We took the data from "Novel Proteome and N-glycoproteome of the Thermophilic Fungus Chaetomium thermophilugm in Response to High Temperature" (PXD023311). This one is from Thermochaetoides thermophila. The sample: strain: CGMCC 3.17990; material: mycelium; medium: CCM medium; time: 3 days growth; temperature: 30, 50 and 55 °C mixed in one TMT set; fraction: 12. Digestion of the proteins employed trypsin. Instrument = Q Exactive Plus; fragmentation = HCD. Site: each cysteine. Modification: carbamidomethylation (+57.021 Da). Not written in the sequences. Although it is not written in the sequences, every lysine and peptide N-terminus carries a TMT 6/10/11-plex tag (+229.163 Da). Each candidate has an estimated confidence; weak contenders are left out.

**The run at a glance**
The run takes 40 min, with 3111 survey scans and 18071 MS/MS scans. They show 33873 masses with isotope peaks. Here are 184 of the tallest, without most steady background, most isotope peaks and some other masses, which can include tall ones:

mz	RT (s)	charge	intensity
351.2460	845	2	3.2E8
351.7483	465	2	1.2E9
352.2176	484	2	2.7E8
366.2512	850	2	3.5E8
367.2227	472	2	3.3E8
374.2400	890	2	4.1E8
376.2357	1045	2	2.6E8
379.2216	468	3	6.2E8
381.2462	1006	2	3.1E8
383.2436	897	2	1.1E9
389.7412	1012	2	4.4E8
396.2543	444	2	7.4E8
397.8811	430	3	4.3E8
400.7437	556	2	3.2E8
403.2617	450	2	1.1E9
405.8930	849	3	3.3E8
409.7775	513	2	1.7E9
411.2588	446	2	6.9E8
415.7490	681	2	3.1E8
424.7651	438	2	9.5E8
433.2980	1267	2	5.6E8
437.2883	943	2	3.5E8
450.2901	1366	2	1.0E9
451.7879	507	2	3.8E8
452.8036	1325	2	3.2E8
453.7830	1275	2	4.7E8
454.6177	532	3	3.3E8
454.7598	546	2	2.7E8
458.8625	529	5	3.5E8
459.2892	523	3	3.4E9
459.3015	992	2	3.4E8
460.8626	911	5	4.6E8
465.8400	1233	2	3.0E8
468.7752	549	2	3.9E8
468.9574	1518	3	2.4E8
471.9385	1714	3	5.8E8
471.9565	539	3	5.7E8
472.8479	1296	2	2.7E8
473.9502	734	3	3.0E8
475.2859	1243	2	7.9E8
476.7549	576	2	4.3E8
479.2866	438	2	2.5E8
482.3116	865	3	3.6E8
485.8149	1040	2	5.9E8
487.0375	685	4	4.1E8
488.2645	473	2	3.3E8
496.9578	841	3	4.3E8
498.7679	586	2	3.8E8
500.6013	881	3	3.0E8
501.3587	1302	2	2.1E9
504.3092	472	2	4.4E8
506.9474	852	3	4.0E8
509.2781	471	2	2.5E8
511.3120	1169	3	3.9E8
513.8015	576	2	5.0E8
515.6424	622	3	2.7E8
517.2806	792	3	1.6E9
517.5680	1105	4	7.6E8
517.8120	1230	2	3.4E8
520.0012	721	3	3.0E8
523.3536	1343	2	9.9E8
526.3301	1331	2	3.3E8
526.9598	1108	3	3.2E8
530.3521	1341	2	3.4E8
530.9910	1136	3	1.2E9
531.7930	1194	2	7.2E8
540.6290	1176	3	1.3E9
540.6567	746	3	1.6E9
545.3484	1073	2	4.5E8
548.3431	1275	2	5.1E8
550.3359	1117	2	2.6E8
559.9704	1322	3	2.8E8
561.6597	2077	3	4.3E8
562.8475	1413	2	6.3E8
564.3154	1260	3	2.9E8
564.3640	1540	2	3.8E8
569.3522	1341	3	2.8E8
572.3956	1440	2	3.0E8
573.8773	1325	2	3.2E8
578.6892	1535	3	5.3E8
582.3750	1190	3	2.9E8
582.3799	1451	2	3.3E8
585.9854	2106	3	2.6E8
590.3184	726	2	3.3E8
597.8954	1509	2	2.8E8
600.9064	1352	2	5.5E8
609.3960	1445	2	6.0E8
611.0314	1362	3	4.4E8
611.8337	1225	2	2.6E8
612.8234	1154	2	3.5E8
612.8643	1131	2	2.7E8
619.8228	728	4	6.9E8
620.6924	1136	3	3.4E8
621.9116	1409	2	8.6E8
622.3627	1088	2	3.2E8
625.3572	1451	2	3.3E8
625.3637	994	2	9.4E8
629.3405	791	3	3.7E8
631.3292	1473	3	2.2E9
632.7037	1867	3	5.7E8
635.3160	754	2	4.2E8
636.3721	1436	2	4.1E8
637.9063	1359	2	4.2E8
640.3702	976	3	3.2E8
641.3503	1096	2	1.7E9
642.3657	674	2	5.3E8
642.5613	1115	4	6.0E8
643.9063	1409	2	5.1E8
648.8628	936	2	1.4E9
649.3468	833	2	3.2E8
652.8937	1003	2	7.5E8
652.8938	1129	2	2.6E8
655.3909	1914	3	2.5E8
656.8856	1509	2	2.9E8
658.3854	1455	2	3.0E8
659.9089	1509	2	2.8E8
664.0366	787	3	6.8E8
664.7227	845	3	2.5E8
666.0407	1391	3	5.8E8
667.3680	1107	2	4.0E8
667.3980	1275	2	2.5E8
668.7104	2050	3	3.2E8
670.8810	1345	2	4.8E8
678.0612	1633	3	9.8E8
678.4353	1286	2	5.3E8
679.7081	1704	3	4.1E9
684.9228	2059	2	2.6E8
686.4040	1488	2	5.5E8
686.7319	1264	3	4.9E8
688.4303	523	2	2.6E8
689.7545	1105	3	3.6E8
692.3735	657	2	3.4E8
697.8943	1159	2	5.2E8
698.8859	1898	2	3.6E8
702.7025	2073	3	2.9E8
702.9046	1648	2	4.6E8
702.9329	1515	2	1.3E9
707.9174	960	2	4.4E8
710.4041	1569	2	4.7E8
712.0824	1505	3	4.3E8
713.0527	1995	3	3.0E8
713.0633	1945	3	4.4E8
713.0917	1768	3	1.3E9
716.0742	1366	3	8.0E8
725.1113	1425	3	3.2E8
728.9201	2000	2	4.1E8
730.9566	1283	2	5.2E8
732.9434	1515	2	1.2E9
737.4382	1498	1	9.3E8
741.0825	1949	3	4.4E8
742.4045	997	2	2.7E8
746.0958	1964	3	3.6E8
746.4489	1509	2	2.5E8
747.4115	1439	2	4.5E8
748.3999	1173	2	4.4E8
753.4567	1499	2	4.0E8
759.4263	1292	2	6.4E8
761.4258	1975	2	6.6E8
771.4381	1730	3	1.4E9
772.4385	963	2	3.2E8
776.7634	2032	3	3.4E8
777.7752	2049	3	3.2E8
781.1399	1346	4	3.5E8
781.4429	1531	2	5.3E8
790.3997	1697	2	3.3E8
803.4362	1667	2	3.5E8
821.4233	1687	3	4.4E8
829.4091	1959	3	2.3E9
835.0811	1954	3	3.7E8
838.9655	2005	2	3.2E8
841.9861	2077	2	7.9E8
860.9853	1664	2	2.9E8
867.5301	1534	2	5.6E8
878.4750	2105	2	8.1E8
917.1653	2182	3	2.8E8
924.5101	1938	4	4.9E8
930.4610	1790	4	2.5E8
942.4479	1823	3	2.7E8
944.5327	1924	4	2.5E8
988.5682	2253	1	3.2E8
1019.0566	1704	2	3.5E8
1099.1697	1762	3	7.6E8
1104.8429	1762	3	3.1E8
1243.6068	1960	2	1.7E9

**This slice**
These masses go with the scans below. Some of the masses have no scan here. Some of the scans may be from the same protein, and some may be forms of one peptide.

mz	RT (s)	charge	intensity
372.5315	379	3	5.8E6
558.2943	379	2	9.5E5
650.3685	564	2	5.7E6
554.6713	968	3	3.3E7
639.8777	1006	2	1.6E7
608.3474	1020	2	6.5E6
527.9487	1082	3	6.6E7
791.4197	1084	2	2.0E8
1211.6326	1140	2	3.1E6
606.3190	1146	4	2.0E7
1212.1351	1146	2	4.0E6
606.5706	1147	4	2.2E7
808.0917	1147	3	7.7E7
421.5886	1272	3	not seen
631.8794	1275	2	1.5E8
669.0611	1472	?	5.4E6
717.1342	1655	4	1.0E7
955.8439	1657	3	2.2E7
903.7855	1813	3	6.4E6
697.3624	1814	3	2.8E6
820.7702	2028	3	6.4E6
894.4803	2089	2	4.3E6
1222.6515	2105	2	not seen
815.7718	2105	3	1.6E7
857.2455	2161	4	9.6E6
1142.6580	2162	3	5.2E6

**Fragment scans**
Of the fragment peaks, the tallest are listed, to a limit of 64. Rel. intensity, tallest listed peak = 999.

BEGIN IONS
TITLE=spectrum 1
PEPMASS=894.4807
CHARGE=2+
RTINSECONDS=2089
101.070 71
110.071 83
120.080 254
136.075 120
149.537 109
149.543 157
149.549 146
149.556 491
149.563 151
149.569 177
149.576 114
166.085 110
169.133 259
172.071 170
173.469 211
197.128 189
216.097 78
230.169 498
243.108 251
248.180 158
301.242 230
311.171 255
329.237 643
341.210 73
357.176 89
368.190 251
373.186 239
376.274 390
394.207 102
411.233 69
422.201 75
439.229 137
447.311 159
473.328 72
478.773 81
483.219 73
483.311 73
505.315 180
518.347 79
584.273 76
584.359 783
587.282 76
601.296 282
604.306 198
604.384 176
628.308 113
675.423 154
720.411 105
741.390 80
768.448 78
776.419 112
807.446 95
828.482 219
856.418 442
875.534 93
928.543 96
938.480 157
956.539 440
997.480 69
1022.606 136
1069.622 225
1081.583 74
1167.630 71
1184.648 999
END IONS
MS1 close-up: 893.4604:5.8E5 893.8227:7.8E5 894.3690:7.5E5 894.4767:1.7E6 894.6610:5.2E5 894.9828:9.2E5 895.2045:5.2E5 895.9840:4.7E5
Suggested sequence: VPGTPFQLDPVNGAF
ID confidence: 99%
Competing matches: none in contention
Protein: 2-methylcitrate dehydratase-like protein (CTHT_0013170, G0S1D1, Chaetomium thermophilum)
Annotation:
166.085,y1
604.306,y6
329.237,b1
483.311,b3
584.359,b4
828.482,b6
956.539,b7
1069.622,b8
1184.648,b9
587.282,y6-NH3
1167.630,b9-NH3
301.242,a1
928.543,a7
243.108,internal NGA
311.171,internal PVN
357.176,internal QLD
368.190,internal PVNG
373.186,internal PFQ
439.229,internal PVNGA
601.296,internal PFQLD
628.308,internal PGTPFQ
101.070,imm Q
120.080,imm F
230.169,tag ion

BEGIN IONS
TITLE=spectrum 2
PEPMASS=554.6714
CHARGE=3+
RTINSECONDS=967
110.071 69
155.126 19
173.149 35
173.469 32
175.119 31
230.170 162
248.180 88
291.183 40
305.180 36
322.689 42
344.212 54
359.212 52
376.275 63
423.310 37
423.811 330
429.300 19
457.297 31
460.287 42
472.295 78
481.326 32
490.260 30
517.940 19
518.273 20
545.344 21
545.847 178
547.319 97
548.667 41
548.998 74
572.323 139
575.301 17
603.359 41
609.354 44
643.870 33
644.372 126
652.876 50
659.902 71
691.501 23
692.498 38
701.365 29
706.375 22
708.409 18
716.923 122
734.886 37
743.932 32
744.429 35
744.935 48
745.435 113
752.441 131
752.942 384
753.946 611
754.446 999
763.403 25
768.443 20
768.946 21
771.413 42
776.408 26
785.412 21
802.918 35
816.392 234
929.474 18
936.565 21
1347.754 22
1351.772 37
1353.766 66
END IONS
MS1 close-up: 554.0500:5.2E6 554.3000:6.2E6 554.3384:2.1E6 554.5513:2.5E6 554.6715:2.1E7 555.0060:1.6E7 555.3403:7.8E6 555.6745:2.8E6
Suggested sequence: NLDEDIKK
ID confidence: 99%
Competing matches: none in contention
Protein: Annexin (CTHT_0042110, G0SAF7, Chaetomium thermophilum)
Annotation:
376.275,y1
423.811,y3++
481.326,y4++
545.847,y5++
603.359,y6++
659.902,y7++
344.212,b1
457.297,b2
572.323,b3
701.365,b4
816.392,b5
929.474,b6
643.870,b7++
429.300,a2
548.667,p-H2O+++
548.998,p-NH3+++
230.170,tag ion

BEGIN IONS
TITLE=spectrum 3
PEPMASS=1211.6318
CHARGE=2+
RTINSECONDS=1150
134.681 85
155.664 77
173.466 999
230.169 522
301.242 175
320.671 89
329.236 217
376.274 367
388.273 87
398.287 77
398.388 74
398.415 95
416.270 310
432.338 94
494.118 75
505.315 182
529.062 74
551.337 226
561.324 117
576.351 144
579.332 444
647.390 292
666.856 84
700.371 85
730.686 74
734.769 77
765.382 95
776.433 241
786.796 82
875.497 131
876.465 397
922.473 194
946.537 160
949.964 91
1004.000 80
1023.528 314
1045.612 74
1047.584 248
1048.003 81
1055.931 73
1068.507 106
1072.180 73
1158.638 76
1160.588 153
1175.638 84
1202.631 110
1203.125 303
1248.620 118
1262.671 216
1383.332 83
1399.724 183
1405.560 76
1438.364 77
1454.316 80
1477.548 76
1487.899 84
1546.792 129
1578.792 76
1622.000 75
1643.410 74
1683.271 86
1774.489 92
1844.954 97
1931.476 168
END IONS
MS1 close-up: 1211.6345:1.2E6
Suggested sequence: VSYPAEFHSQTAVEAAEK
ID confidence: 99%
Competing matches: none in contention
Protein: 2-methylcitrate dehydratase-like protein (CTHT_0013170, G0S1D1, Chaetomium thermophilum)
Annotation:
376.274,y1
505.315,y2
576.351,y3
647.390,y4
776.433,y5
875.497,y6
946.537,y7
1047.584,y8
1175.638,y9
1262.671,y10
1399.724,y11
700.371,y11++
1546.792,y12
922.473,y15++
1004.000,y16++
329.236,b1
416.270,b2
579.332,b3
876.465,b6
1023.528,b7
1160.588,b8
561.324,b3-H2O
765.382,b12-H2O++
301.242,a1
388.273,a2
551.337,a3
1202.631,p-H2O++
1203.125,p-NH3++
230.169,tag ion

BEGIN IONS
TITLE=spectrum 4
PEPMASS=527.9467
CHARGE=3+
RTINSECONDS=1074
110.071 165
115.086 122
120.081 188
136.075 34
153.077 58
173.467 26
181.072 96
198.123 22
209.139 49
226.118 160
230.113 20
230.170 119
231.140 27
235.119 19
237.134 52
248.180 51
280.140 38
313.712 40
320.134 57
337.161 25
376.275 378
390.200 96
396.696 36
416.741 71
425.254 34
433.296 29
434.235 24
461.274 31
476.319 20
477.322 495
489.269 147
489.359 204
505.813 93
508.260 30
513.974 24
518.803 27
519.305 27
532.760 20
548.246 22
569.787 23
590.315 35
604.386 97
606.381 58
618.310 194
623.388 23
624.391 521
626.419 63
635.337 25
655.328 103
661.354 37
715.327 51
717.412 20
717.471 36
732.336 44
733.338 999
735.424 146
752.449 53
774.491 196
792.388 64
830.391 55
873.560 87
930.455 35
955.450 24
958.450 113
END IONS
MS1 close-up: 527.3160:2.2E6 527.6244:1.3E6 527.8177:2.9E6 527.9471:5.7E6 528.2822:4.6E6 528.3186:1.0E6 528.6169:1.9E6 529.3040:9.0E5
Suggested sequence: CVEDPQFTK
ID confidence: 99%
Competing matches: none in contention
Protein: 2-methylcitrate dehydratase-like protein (CTHT_0013170, G0S1D1, Chaetomium thermophilum)
Annotation:
376.275,y1
477.322,y2
624.391,y3
752.449,y4
425.254,y5++
390.200,b1
489.269,b2
618.310,b3
733.338,b4
830.391,b5
958.450,b6
606.381,y3-H2O
735.424,y4-NH3
416.741,y5-NH3++
715.327,b4-H2O
461.274,a2
590.315,a3
930.455,a6
198.123,internal PQ-CO
226.118,internal PQ
120.081,imm F
230.170,tag ion

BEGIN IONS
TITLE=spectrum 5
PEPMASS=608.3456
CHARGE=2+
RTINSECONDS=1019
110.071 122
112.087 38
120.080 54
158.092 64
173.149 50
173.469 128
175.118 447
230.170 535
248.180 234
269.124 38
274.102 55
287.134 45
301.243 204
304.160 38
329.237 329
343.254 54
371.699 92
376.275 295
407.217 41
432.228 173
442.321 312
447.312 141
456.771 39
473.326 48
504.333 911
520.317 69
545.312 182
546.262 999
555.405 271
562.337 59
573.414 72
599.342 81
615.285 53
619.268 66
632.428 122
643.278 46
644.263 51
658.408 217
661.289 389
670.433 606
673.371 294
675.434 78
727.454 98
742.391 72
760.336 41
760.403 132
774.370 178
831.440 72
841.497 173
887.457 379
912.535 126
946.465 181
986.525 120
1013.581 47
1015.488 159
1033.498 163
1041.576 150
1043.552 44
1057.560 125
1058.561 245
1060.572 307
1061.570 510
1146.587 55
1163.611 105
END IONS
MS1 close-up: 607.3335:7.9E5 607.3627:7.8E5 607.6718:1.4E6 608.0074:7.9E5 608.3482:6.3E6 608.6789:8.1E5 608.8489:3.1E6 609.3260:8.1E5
Suggested sequence: VLLN(+0.98)GNAER
ID confidence: 99%
Competing matches: none in contention
Protein: Annexin (CTHT_0042110, G0SAF7, Chaetomium thermophilum)
Annotation:
175.118,y1
304.160,y2
546.262,y5
661.289,y6
774.370,y7
887.457,y8
329.237,b1
442.321,b2
555.405,b3
670.433,b4
727.454,b5
841.497,b6
912.535,b7
1041.576,b8
158.092,y1-NH3
287.134,y2-NH3
643.278,y6-H2O
644.263,y6-NH3
301.243,a1
1013.581,a8
599.342,p-H2O++
112.087,imm R-NH3
230.170,tag ion

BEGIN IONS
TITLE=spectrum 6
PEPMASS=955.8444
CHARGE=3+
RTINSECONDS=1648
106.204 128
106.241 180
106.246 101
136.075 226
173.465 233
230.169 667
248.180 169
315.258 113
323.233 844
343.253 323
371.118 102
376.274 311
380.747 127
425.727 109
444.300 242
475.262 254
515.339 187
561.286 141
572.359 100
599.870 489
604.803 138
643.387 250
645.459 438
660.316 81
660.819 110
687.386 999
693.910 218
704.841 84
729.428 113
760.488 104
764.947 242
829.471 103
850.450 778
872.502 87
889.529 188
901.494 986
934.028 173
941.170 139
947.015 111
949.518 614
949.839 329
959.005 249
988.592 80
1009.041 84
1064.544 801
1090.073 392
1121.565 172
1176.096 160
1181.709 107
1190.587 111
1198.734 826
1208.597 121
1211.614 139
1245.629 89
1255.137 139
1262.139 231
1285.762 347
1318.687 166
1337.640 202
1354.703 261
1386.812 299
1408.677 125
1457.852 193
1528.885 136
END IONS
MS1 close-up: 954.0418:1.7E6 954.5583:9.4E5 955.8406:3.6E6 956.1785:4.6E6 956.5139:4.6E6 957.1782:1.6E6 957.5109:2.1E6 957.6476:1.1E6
Suggested sequence: LTAGDYVDGSEAATSPLVEDLRK
ID confidence: 99%
Competing matches: none in contention
Protein: 2-methylcitrate dehydratase-like protein (CTHT_0013170, G0S1D1, Chaetomium thermophilum)
Annotation:
376.274,y1
645.459,y3
323.233,y3++
760.488,y4
380.747,y4++
889.529,y5
988.592,y6
1198.734,y8
599.870,y8++
1285.762,y9
643.387,y9++
1386.812,y10
693.910,y10++
1457.852,y11
729.428,y11++
1528.885,y12
764.947,y12++
829.471,y13++
901.494,y15++
959.005,y16++
1090.073,y18++
1176.096,y20++
1211.614,y21++
1262.139,y22++
343.253,b1
444.300,b2
515.339,b3
572.359,b4
687.386,b5
850.450,b6
949.518,b7
1064.544,b8
1121.565,b9
1208.597,b10
1337.640,b11
1408.677,b12
1245.629,b22++
872.502,y5-NH3
1181.709,y8-NH3
1190.587,b10-H2O
315.258,a1
949.839,p-H2O+++
136.075,imm Y
230.169,tag ion

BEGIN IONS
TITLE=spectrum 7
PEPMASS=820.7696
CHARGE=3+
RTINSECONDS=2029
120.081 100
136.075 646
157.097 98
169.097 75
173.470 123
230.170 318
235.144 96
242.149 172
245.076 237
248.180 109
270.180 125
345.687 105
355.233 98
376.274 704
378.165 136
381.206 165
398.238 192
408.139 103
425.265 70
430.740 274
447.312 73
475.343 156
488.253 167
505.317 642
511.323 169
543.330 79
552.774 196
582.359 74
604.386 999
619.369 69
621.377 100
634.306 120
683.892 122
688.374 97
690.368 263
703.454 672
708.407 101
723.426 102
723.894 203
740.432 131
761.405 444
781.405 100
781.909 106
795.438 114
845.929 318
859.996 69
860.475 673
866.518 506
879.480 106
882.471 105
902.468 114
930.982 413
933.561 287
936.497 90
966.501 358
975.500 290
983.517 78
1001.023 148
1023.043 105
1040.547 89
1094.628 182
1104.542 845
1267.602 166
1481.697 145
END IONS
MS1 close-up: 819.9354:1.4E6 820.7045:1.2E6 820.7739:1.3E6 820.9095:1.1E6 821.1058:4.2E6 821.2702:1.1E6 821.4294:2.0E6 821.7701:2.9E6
Suggested sequence: LEAM(+15.99)AVDEYVDLYVVEK
ID confidence: 99%
Competing matches: none in contention
Protein: 2-methylcitrate dehydratase-like protein (CTHT_0013170, G0S1D1, Chaetomium thermophilum)
Annotation:
376.274,y1
505.317,y2
604.386,y3
703.454,y4
866.518,y5
1094.628,y7
543.330,b3
690.368,b4
761.405,b5
860.475,b6
975.500,b7
1104.542,b8
1267.602,b9
1481.697,b11
1040.547,b8-CH4SO
245.076,internal DE
378.165,internal YVD
408.139,internal DEY
136.075,imm Y
230.170,tag ion

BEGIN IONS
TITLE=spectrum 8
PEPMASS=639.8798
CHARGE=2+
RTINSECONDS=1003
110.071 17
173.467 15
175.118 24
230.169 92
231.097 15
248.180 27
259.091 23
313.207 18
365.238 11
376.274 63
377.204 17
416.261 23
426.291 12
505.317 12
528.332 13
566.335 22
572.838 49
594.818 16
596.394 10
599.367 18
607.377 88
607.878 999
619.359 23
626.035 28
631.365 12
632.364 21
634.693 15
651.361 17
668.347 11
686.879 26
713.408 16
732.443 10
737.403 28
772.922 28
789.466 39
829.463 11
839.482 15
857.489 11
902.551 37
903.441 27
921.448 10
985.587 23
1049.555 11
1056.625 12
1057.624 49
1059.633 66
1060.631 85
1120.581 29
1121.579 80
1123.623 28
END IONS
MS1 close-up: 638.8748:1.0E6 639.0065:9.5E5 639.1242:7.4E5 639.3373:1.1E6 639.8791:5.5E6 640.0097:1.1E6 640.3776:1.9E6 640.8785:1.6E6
Suggested sequence: M(+15.99)LGLNEK
ID confidence: 90%
Competing matches: none in contention
Protein: 2-methylcitrate dehydratase-like protein (CTHT_0013170, G0S1D1, Chaetomium thermophilum)
Annotation:
376.274,y1
505.317,y2
619.359,y3
732.443,y4
789.466,y5
902.551,y6
377.204,b1
426.291,b2-CH4SO
596.394,b4-CH4SO
839.482,b6-CH4SO
607.878,p-CH4SO++
631.365,p-NH3++
230.169,tag ion

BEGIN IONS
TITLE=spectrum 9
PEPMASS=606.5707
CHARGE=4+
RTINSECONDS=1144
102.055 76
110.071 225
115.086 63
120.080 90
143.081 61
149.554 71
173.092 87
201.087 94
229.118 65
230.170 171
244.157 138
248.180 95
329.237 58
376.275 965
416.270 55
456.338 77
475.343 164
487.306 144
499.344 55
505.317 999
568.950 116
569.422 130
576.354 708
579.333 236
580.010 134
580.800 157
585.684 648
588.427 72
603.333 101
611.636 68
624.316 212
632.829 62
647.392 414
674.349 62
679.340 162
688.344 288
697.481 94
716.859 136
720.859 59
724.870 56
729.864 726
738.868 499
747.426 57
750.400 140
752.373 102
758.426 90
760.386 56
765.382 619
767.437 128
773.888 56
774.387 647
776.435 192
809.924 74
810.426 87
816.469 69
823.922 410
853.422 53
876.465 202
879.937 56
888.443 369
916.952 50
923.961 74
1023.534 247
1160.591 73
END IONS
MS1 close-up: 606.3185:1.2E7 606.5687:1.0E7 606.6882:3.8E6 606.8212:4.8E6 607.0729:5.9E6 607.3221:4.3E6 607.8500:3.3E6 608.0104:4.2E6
Suggested sequence: VSYPAEFHSQTAVEAAEK with an M+1 precursor
ID confidence: 99%
Competing matches: none in contention
Protein: 2-methylcitrate dehydratase-like protein (CTHT_0013170, G0S1D1, Chaetomium thermophilum)
Annotation:
376.275,y1
505.317,y2
576.354,y3
647.392,y4
776.435,y5
329.237,b1
416.270,b2
579.333,b3
747.426,b5
876.465,b6
1023.534,b7
1160.591,b8
580.800,b8++
624.316,b9++
688.344,b10++
738.868,b11++
774.387,b12++
823.922,b13++
888.443,b14++
923.961,b15++
487.306,y2-H2O
244.157,y2-H2O++
758.426,y5-H2O
679.340,b10-H2O++
729.864,b11-H2O++
765.382,b12-H2O++
879.937,b14-NH3++
115.086,internal AA-CO
143.081,internal AA
173.092,internal TA
201.087,internal AE
229.118,internal VE
102.055,imm E
110.071,imm H
120.080,imm F
230.170,tag ion

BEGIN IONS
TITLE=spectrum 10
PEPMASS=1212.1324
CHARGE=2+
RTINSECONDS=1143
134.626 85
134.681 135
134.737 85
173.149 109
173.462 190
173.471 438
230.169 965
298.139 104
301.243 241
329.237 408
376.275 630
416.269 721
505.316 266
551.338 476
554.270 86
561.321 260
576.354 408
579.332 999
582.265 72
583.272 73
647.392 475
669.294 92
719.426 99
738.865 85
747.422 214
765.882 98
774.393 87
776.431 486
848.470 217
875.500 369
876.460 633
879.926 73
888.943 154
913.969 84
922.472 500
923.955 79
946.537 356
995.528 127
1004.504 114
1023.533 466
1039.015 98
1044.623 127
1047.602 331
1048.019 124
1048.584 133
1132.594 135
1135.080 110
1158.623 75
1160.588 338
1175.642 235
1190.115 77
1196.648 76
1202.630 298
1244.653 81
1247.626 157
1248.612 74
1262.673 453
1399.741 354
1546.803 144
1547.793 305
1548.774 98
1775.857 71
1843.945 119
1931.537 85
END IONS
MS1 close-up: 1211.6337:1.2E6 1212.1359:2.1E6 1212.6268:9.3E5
Suggested sequence: VSYPAEFHSQTAVEAAEK with an M+1 precursor
ID confidence: 99%
Competing matches: none in contention
Protein: 2-methylcitrate dehydratase-like protein (CTHT_0013170, G0S1D1, Chaetomium thermophilum)
Annotation:
376.275,y1
505.316,y2
576.354,y3
647.392,y4
776.431,y5
875.500,y6
946.537,y7
1175.642,y9
1262.673,y10
1399.741,y11
1546.803,y12
1843.945,y15
922.472,y15++
329.237,b1
416.269,b2
579.332,b3
747.422,b5
876.460,b6
1023.533,b7
1160.588,b8
1247.626,b9
738.865,b11++
774.393,b12++
1775.857,b14
923.955,b15++
1158.623,y9-NH3
1244.653,y10-H2O
1039.015,y17-NH3++
561.321,b3-H2O
879.926,b14-NH3++
301.243,a1
551.338,a3
719.426,a5
848.470,a6
1132.594,a8
1202.630,p-H2O++
298.139,internal PAE
582.265,internal PAEFH
669.294,internal PAEFHS
230.169,tag ion
583.272,internal PAEFH iso1
1547.793,y12 iso1

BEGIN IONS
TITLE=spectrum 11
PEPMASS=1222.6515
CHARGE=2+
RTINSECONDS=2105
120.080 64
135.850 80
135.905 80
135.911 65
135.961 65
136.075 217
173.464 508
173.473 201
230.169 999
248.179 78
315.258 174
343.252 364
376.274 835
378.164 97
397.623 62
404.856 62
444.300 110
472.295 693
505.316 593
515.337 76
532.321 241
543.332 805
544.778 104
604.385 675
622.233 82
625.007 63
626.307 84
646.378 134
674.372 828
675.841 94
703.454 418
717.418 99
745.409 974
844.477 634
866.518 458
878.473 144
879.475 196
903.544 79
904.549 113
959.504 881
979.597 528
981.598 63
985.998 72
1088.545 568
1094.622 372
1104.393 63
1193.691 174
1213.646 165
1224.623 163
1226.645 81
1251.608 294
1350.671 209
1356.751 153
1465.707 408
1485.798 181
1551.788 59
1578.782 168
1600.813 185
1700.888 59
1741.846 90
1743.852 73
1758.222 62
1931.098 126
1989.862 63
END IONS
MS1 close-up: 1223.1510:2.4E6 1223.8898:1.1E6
Compared with scan 7, the neutral mass is about 16.00 Da lighter. Shared peaks include scan 7's b3, y1, y2, y3, y4, y5 and y7. Shifted by that mass: scan 7's b4 to 674.372, b5 to 745.409, b6 to 844.477, b7 to 959.504, b8 to 1088.545.
Suggested sequence: LEAMAVDEYVDLYVVEK
ID confidence: 99%
Competing matches: none in contention
Protein: 2-methylcitrate dehydratase-like protein (CTHT_0013170, G0S1D1, Chaetomium thermophilum)
Annotation:
376.274,y1
505.316,y2
604.385,y3
703.454,y4
866.518,y5
979.597,y6
1094.622,y7
1193.691,y8
1356.751,y9
1485.798,y10
1600.813,y11
343.252,b1
472.295,b2
543.332,b3
674.372,b4
745.409,b5
844.477,b6
959.504,b7
1088.545,b8
1251.608,b9
1350.671,b10
1465.707,b11
1578.782,b12
1741.846,b13
315.258,a1
444.300,a2
515.337,a3
646.378,a4
717.418,a5
1213.646,p-H2O++
378.164,internal YVD
136.075,imm Y
230.169,tag ion

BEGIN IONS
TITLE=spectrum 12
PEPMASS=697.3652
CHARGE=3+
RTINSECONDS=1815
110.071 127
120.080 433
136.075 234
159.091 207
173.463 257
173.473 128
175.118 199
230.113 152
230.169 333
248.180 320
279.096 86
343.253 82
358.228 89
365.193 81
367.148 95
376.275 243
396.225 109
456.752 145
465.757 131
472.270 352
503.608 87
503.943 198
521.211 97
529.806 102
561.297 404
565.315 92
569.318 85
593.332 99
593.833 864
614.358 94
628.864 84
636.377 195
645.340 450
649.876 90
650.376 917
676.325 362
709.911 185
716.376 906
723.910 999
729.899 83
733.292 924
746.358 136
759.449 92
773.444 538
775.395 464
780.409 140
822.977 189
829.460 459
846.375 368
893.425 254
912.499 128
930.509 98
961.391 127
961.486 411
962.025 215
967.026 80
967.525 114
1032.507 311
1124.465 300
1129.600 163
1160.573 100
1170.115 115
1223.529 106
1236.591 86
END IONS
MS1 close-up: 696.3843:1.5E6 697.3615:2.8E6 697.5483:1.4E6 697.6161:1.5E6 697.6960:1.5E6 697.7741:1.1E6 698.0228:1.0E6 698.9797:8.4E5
Suggested sequence: QTADAITQAWVDGQ(+0.98)SLR
ID confidence: 80%
Competing matches: none in contention
Protein: 2-methylcitrate dehydratase-like protein (CTHT_0013170, G0S1D1, Chaetomium thermophilum), if the peptide is right
Annotation:
175.118,y1
561.297,y5
676.325,y6
775.395,y7
1032.507,y9
1160.573,y10
358.228,b1
645.340,b4
716.376,b5
829.460,b6
930.509,b7
1129.600,b9
912.499,b7-H2O
159.091,imm W
230.169,tag ion

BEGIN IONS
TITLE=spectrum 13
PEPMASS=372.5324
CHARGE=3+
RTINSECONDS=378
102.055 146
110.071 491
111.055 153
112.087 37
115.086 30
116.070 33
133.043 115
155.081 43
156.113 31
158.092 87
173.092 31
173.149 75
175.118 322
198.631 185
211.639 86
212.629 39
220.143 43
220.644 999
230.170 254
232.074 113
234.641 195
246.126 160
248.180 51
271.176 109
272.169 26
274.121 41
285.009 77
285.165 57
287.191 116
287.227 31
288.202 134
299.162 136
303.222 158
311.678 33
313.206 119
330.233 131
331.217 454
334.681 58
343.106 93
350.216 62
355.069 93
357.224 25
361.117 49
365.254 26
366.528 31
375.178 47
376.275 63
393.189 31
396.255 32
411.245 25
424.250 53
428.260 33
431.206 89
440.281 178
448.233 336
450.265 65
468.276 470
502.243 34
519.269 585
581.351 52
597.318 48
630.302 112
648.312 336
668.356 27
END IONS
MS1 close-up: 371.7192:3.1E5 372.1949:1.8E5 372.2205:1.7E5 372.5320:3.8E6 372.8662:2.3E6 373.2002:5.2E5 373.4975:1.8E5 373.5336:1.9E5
Suggested sequence: THEACIR
ID confidence: 99%
Competing matches: none in contention
Protein: 2-methylcitrate dehydratase-like protein (CTHT_0013170, G0S1D1, Chaetomium thermophilum)
Annotation:
175.118,y1
288.202,y2
448.233,y3
519.269,y4
648.312,y5
393.189,y6++
331.217,b1
468.276,b2
234.641,b2++
597.318,b3
299.162,b3++
668.356,b4
334.681,b4++
158.092,y1-NH3
271.176,y2-NH3
431.206,y3-NH3
502.243,y4-NH3
630.302,y5-H2O
450.265,b2-H2O
303.222,a1
440.281,a2
366.528,p-H2O+++
232.074,internal AC
246.126,internal CI-CO
274.121,internal CI
343.106,internal EAC-H2O
361.117,internal EAC
102.055,imm E
110.071,imm H
112.087,imm R-NH3
133.043,imm C(cam)
230.170,tag ion

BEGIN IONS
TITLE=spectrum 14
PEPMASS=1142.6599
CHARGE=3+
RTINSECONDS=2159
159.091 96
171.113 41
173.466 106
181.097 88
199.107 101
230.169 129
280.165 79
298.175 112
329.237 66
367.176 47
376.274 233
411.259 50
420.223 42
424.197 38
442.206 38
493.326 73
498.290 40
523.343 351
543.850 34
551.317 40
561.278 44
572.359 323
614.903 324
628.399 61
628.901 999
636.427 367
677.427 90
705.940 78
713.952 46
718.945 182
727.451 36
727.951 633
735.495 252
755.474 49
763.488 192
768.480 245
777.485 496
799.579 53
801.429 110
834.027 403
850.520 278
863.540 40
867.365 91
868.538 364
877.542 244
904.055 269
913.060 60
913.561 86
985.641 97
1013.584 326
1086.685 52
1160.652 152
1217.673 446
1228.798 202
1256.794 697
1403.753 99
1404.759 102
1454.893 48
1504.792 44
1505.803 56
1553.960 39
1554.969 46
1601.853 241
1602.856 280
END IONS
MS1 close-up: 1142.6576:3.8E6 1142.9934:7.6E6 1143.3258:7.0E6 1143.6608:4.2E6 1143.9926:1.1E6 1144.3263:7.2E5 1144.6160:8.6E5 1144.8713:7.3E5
Suggested sequence: VLKGETGIPTVLSAPTWGFYDVLFK
ID confidence: 99%
Competing matches: none in contention
Protein: 2-methylcitrate dehydratase-like protein (CTHT_0013170, G0S1D1, Chaetomium thermophilum)
Annotation:
376.274,y1
523.343,y2
636.427,y3
735.495,y4
850.520,y5
1013.584,y6
1160.652,y7
1217.673,y8
1403.753,y9
1504.792,y10
1601.853,y11
801.429,y11++
329.237,b1
799.579,b3
985.641,b5
493.326,b5++
1086.685,b6
543.850,b6++
572.359,b7++
1256.794,b8
628.901,b8++
677.427,b9++
1454.893,b10
727.951,b10++
1553.960,b11
777.485,b11++
834.027,b12++
877.542,b13++
913.060,b14++
498.290,y6-H2O++
718.945,b10-H2O++
768.480,b11-H2O++
868.538,b13-H2O++
904.055,b14-H2O++
1228.798,a8
171.113,internal GI
181.097,internal PT-H2O
199.107,internal PT
280.165,internal PTV-H2O
298.175,internal PTV
411.259,internal IPTV
442.206,internal PTWG
159.091,imm W
230.169,tag ion
913.561,b14++ iso1
1404.759,y9 iso1
1505.803,y10 iso1
1554.969,b11 iso1
1602.856,y11 iso1

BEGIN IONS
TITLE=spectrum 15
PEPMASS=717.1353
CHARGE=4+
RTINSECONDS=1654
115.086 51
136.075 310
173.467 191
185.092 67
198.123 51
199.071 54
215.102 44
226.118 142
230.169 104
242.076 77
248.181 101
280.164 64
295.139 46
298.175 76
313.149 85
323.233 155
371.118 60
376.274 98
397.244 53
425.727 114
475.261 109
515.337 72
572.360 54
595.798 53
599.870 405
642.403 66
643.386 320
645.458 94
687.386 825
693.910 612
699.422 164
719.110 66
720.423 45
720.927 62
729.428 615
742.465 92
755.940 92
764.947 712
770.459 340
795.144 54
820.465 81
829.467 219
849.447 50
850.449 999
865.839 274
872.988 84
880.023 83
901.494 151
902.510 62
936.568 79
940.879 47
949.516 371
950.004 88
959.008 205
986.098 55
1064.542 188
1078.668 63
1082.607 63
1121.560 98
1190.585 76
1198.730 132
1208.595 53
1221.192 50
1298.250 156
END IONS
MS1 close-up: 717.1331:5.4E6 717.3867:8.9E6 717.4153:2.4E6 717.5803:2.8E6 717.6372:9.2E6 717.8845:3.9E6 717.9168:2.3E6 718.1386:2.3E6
The same neutral mass as scan 6, in a different charge state and at about the same time. Shared peaks include that scan's y8++, y9++, y10++, y11++, y12++, y13++, y15++ and y16++.
Suggested sequence: LTAGDYVDGSEAATSPLVEDLRK
ID confidence: 99%
Competing matches: none in contention
Protein: 2-methylcitrate dehydratase-like protein (CTHT_0013170, G0S1D1, Chaetomium thermophilum)
Annotation:
376.274,y1
645.458,y3
323.233,y3++
1198.730,y8
599.870,y8++
643.386,y9++
693.910,y10++
729.428,y11++
764.947,y12++
829.467,y13++
872.988,y14++
901.494,y15++
959.008,y16++
515.337,b3
572.360,b4
687.386,b5
850.449,b6
949.516,b7
1064.542,b8
1121.560,b9
1208.595,b10
720.423,y11-H2O++
755.940,y12-H2O++
820.465,y13-H2O++
950.004,y16-H2O++
1190.585,b10-H2O
185.092,internal SP
215.102,internal VD
280.164,internal SPL-H2O
298.175,internal SPL
397.244,internal SPLV
136.075,imm Y
230.169,tag ion
720.927,y11-H2O++ iso1

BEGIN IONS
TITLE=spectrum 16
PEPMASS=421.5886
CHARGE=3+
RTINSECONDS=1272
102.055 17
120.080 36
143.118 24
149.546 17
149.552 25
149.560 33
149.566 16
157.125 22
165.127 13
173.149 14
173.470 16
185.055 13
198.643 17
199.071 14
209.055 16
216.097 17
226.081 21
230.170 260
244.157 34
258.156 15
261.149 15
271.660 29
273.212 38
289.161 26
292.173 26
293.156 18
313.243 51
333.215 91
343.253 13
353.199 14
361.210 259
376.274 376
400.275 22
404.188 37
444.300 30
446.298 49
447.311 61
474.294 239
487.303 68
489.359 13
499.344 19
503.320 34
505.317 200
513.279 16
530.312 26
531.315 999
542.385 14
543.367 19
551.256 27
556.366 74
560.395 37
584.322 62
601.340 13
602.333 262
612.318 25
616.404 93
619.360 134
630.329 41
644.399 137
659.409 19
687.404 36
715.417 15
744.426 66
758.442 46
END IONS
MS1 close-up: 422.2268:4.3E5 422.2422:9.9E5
Against scan 8, this peptide measures about 16.00 Da lighter. Recurring here: that scan's y1, y2 and y3. Moved by the same mass: that scan's b1 to 361.210.
Suggested sequence: MLGLNEK
ID confidence: 98%
Competing matches: none in contention
Protein: 2-methylcitrate dehydratase-like protein (CTHT_0013170, G0S1D1, Chaetomium thermophilum)
Annotation:
376.274,y1
505.317,y2
619.360,y3
361.210,b1
474.294,b2
531.315,b3
644.399,b4
758.442,b5
487.303,y2-H2O
244.157,y2-H2O++
602.333,y3-NH3
715.417,y4-NH3
333.215,a1
446.298,a2
503.320,a3
616.404,a4
102.055,imm E
230.170,tag ion

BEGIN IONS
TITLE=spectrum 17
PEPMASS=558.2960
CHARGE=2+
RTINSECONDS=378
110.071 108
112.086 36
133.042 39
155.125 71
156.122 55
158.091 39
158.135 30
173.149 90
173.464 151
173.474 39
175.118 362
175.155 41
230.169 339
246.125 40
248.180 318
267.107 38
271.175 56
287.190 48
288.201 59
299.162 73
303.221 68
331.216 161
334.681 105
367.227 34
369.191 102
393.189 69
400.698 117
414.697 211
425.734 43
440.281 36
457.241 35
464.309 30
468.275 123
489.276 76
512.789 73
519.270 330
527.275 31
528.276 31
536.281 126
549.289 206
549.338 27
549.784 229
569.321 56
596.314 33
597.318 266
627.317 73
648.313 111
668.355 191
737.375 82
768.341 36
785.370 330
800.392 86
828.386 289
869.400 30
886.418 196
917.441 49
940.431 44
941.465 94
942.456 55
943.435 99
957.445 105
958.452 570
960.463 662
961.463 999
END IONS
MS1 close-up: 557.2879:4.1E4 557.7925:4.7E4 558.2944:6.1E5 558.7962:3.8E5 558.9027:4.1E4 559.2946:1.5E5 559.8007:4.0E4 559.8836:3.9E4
The same neutral mass as scan 13, in a different charge state and at about the same time. Shared peaks include that scan's b3, b4, b4++, y1, y2, y4, y5 and y6++.
Suggested sequence: THEACIR
ID confidence: 99%
Competing matches: none in contention
Protein: 2-methylcitrate dehydratase-like protein (CTHT_0013170, G0S1D1, Chaetomium thermophilum)
Annotation:
175.118,y1
288.201,y2
519.270,y4
648.313,y5
785.370,y6
393.189,y6++
331.216,b1
468.275,b2
597.318,b3
668.355,b4
334.681,b4++
828.386,b5
414.697,b5++
941.465,b6
158.091,y1-NH3
271.175,y2-NH3
768.341,y6-NH3
303.221,a1
440.281,a2
569.321,a3
800.392,a5
549.289,p-H2O++
549.784,p-NH3++
267.107,internal HE
110.071,imm H
112.086,imm R-NH3
133.042,imm C(cam)
230.169,tag ion

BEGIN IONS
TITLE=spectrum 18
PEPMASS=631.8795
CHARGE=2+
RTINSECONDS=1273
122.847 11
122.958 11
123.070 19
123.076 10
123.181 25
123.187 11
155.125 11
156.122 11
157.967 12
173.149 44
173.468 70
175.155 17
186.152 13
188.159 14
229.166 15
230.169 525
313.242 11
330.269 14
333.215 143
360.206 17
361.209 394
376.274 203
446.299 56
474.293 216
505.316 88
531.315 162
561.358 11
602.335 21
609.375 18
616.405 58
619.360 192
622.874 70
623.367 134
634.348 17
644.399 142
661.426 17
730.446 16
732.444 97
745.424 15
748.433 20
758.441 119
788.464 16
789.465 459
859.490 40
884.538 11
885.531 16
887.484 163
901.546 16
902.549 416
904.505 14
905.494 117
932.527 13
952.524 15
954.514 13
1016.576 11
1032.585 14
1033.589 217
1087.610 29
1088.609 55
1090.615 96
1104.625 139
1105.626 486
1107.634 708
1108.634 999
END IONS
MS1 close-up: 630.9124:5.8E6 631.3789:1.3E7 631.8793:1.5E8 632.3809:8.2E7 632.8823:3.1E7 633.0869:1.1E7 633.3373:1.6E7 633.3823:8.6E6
The same neutral mass as scan 16, in a different charge state and at about the same time. Recurring here: that scan's b1, b2, b3, b4, b5, y1, y2 and y3.
Suggested sequence: MLGLNEK
ID confidence: 99%
Competing matches: none in contention
Protein: 2-methylcitrate dehydratase-like protein (CTHT_0013170, G0S1D1, Chaetomium thermophilum)
Annotation:
376.274,y1
505.316,y2
619.360,y3
732.444,y4
789.465,y5
902.549,y6
361.209,b1
474.293,b2
531.315,b3
644.399,b4
758.441,b5
887.484,b6
602.335,y3-NH3
884.538,y6-H2O
333.215,a1
446.299,a2
616.405,a4
730.446,a5
859.490,a6
622.874,p-H2O++
623.367,p-NH3++
230.169,tag ion

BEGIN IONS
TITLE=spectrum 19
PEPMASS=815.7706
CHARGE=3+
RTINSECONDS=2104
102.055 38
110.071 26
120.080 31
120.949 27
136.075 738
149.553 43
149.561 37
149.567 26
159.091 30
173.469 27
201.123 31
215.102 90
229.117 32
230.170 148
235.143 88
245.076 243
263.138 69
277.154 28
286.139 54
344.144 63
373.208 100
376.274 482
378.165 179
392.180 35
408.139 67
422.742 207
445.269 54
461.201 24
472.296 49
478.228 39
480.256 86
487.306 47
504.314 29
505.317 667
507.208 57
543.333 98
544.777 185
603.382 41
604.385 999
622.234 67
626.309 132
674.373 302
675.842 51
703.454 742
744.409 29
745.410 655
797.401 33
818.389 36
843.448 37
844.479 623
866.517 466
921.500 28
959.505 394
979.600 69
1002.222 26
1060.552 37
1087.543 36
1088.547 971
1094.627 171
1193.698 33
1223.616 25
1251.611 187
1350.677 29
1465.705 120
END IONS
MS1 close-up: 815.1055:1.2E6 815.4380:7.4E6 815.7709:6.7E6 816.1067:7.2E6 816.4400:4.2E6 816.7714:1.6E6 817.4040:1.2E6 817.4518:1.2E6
Suggested sequence: LEAMAVDEYVDLYVVEK with an M+1 precursor
ID confidence: 99%
Competing matches: none in contention
Protein: 2-methylcitrate dehydratase-like protein (CTHT_0013170, G0S1D1, Chaetomium thermophilum)
Annotation:
376.274,y1
505.317,y2
604.385,y3
703.454,y4
866.517,y5
979.600,y6
1094.627,y7
1193.698,y8
472.296,b2
543.333,b3
674.373,b4
745.410,b5
844.479,b6
959.505,b7
1088.547,b8
1251.611,b9
1350.677,b10
1465.705,b11
487.306,y2-H2O
1060.552,a8
1223.616,a9
201.123,internal DL-CO
215.102,internal VD
229.117,internal DL
235.143,internal YV-CO
245.076,internal DE
263.138,internal YV
277.154,internal LY
286.139,internal AVD
344.144,internal VDE
378.165,internal YVD
392.180,internal EYV
408.139,internal DEY
507.208,internal VDEY
102.055,imm E
136.075,imm Y
230.170,tag ion

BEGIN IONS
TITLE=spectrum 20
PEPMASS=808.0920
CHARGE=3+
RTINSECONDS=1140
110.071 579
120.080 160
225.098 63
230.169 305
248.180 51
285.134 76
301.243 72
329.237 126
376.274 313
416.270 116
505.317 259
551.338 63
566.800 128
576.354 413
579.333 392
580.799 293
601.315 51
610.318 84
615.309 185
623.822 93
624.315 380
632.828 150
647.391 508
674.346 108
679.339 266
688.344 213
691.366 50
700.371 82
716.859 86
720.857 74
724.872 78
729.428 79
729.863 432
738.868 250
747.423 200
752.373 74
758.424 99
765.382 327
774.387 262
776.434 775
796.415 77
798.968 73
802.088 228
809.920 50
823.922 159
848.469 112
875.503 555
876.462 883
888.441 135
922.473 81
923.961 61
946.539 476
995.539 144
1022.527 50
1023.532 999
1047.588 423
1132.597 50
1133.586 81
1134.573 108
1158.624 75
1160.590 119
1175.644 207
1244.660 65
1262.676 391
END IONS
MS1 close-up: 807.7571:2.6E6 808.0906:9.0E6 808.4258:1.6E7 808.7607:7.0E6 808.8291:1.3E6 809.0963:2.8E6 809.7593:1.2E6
The same neutral mass as scan 3, at another charge and at about the same time. Shared peaks include that scan's y5, y6, y7, y8, y9, y10, y11++ and y15++.
Suggested sequence: VSYPAEFHSQTAVEAAEK
ID confidence: 99%
Competing matches: none in contention
Protein: 2-methylcitrate dehydratase-like protein (CTHT_0013170, G0S1D1, Chaetomium thermophilum)
Annotation:
376.274,y1
505.317,y2
576.354,y3
647.391,y4
776.434,y5
875.503,y6
946.539,y7
1047.588,y8
1175.644,y9
1262.676,y10
700.371,y11++
922.473,y15++
329.237,b1
416.270,b2
579.333,b3
747.423,b5
876.462,b6
1023.532,b7
1160.590,b8
580.799,b8++
624.315,b9++
688.344,b10++
738.868,b11++
774.387,b12++
823.922,b13++
888.441,b14++
923.961,b15++
758.424,y5-H2O
1158.624,y9-NH3
1244.660,y10-H2O
691.366,y11-H2O++
615.309,b9-H2O++
679.339,b10-H2O++
729.863,b11-H2O++
765.382,b12-H2O++
301.243,a1
551.338,a3
848.469,a6
995.539,a7
1132.597,a8
802.088,p-H2O+++
225.098,internal HS
285.134,internal FH
110.071,imm H
120.080,imm F
230.169,tag ion

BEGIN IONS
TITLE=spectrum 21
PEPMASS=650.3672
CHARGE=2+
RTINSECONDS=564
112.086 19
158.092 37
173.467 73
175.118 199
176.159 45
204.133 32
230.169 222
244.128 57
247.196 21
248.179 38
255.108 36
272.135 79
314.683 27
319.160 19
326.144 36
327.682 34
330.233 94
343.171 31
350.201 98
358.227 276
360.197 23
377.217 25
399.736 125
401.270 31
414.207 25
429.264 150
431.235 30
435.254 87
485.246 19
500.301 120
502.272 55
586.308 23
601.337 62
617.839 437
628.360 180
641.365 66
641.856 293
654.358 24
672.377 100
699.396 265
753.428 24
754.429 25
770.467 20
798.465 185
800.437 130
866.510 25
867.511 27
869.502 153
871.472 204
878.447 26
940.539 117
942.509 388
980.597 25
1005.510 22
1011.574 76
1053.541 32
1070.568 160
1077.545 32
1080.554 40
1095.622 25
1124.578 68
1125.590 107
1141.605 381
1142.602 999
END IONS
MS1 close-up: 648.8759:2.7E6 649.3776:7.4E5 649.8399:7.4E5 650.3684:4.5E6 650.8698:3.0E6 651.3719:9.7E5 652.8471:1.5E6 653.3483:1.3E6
Suggested sequence: QAAQAVAAANR
ID confidence: 99%
Competing matches: none in contention
Protein: Uncharacterized protein (CTHT_0060900, G0SF59, Chaetomium thermophilum)
Annotation:
175.118,y1
360.197,y3
431.235,y4
502.272,y5
601.337,y6
672.377,y7
800.437,y8
871.472,y9
942.509,y10
358.227,b1
429.264,b2
500.301,b3
628.360,b4
699.396,b5
798.465,b6
869.502,b7
940.539,b8
1011.574,b9
158.092,y1-NH3
272.135,y2-NH3
343.171,y3-NH3
414.207,y4-NH3
485.246,y5-NH3
330.233,a1
401.270,a2
770.467,a6
641.365,p-H2O++
641.856,p-NH3++
112.086,imm R-NH3
230.169,tag ion

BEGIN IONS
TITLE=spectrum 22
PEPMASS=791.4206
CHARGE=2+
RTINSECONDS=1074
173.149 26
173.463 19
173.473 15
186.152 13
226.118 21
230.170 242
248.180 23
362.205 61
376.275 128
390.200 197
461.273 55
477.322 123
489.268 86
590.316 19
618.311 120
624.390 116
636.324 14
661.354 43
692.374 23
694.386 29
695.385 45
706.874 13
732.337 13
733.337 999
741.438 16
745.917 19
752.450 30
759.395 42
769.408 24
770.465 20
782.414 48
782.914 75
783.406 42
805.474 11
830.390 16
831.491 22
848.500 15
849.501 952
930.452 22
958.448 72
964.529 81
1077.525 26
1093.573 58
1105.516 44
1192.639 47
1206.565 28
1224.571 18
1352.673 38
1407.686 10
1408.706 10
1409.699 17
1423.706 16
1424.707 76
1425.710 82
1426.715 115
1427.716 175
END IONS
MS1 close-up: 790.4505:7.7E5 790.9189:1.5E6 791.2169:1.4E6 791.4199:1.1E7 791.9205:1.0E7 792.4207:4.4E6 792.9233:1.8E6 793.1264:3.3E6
The same neutral mass as scan 4, in a different charge state and at about the same time. Shared peaks include scan 4's b3, b4, b5, b6, y1, y2, y3 and y4.
Suggested sequence: CVEDPQFTK
ID confidence: 99%
Competing matches: none in contention
Protein: 2-methylcitrate dehydratase-like protein (CTHT_0013170, G0S1D1, Chaetomium thermophilum)
Annotation:
376.275,y1
477.322,y2
624.390,y3
752.450,y4
849.501,y5
964.529,y6
1093.573,y7
1192.639,y8
390.200,b1
489.268,b2
618.311,b3
733.337,b4
830.390,b5
958.448,b6
1105.516,b7
1206.565,b8
831.491,y5-H2O
362.205,a1
461.273,a2
590.316,a3
930.452,a6
1077.525,a7
782.414,p-H2O++
782.914,p-NH3++
226.118,internal PQ
230.170,tag ion

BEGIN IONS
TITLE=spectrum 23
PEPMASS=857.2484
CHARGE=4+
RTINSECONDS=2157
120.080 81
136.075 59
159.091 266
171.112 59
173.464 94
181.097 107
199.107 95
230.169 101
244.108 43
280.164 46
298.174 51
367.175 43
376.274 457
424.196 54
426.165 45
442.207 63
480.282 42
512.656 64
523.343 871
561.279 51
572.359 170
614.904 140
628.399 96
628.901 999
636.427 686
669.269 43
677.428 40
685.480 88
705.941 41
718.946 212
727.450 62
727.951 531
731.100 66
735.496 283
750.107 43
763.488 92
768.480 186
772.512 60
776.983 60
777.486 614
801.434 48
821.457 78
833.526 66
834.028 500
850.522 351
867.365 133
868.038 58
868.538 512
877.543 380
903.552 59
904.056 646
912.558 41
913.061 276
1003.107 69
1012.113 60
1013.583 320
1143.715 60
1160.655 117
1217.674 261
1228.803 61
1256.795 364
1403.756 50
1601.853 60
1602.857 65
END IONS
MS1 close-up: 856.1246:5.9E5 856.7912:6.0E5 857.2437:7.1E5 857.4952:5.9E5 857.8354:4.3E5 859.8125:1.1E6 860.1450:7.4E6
The same neutral mass as scan 14, at another charge and at about the same time. The peaks in common include that scan's y4, y5, y6, y7, y8, y9, y11 and y11++.
Suggested sequence: VLKGETGIPTVLSAPTWGFYDVLFK
ID confidence: 99%
Competing matches: none in contention
Protein: 2-methylcitrate dehydratase-like protein (CTHT_0013170, G0S1D1, Chaetomium thermophilum)
Annotation:
376.274,y1
523.343,y2
636.427,y3
735.496,y4
850.522,y5
1013.583,y6
1160.655,y7
1217.674,y8
1403.756,y9
1601.853,y11
801.434,y11++
1143.715,b7
572.359,b7++
1256.795,b8
628.901,b8++
677.428,b9++
727.951,b10++
777.486,b11++
834.028,b12++
877.543,b13++
913.061,b14++
1012.113,b16++
718.946,b10-H2O++
768.480,b11-H2O++
868.538,b13-H2O++
904.056,b14-H2O++
1003.107,b16-H2O++
1228.803,a8
171.112,internal GI
181.097,internal PT-H2O
199.107,internal PT
244.108,internal WG
280.164,internal PTV-H2O
298.174,internal PTV
426.165,internal FYD
442.207,internal PTWG
120.080,imm F
136.075,imm Y
159.091,imm W
230.169,tag ion
1602.857,y11 iso1

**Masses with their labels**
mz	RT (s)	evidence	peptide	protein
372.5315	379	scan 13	THEACIR	2-methylcitrate dehydratase-like protein (G0S1D1)
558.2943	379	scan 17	THEACIR	2-methylcitrate dehydratase-like protein (G0S1D1)
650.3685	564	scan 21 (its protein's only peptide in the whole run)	QAAQAVAAANR	Uncharacterized protein (G0SF59) (rests on one peptide)
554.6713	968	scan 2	NLDEDIKK	Annexin (G0SAF7)
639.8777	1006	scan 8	M(+15.99)LGLNEK	2-methylcitrate dehydratase-like protein (G0S1D1)
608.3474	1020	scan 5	VLLN(+0.98)GNAER	Annexin (G0SAF7)
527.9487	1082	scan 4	CVEDPQFTK	2-methylcitrate dehydratase-like protein (G0S1D1)
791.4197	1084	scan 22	CVEDPQFTK	2-methylcitrate dehydratase-like protein (G0S1D1)
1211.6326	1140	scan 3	VSYPAEFHSQTAVEAAEK	2-methylcitrate dehydratase-like protein (G0S1D1)
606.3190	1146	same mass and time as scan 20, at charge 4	VSYPAEFHSQTAVEAAEK	2-methylcitrate dehydratase-like protein (G0S1D1)
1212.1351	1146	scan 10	VSYPAEFHSQTAVEAAEK with an M+1 precursor	2-methylcitrate dehydratase-like protein (G0S1D1)
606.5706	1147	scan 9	VSYPAEFHSQTAVEAAEK with an M+1 precursor	2-methylcitrate dehydratase-like protein (G0S1D1)
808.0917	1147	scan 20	VSYPAEFHSQTAVEAAEK	2-methylcitrate dehydratase-like protein (G0S1D1)
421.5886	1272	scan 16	MLGLNEK	2-methylcitrate dehydratase-like protein (G0S1D1)
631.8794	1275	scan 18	MLGLNEK	2-methylcitrate dehydratase-like protein (G0S1D1)
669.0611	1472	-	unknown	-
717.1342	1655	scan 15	LTAGDYVDGSEAATSPLVEDLRK	2-methylcitrate dehydratase-like protein (G0S1D1)
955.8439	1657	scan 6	LTAGDYVDGSEAATSPLVEDLRK	2-methylcitrate dehydratase-like protein (G0S1D1)
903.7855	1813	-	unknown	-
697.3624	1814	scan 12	QTADAITQAWVDGQ(+0.98)SLR (uncertain)	2-methylcitrate dehydratase-like protein (G0S1D1), if the peptide is right
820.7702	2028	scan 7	LEAM(+15.99)AVDEYVDLYVVEK	2-methylcitrate dehydratase-like protein (G0S1D1)
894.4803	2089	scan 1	VPGTPFQLDPVNGAF	2-methylcitrate dehydratase-like protein (G0S1D1)
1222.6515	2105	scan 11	LEAMAVDEYVDLYVVEK	2-methylcitrate dehydratase-like protein (G0S1D1)
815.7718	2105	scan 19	LEAMAVDEYVDLYVVEK with an M+1 precursor	2-methylcitrate dehydratase-like protein (G0S1D1)
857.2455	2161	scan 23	VLKGETGIPTVLSAPTWGFYDVLFK	2-methylcitrate dehydratase-like protein (G0S1D1)
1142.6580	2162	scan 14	VLKGETGIPTVLSAPTWGFYDVLFK	2-methylcitrate dehydratase-like protein (G0S1D1)

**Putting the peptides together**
- Scans 1, 3, 4, 6, 7, 8, 9, 10, 11, 13, 14, 15, 16, 17, 18, 19, 20, 22 and 23: 8 peptides of 2-methylcitrate dehydratase-like protein (CTHT_0013170, G0S1D1, Chaetomium thermophilum). These scans cover residues 145-159, 259-265, 312-336, 358-375, 397-403, 435-457, 461-469 and 545-561 of its 566 residues. Scan 12 may belong here too.
- Scans 2 and 5: 2 peptides of Annexin (CTHT_0042110, G0SAF7, Chaetomium thermophilum). These scans cover residues 275-282 and 518-526 of its 533 residues.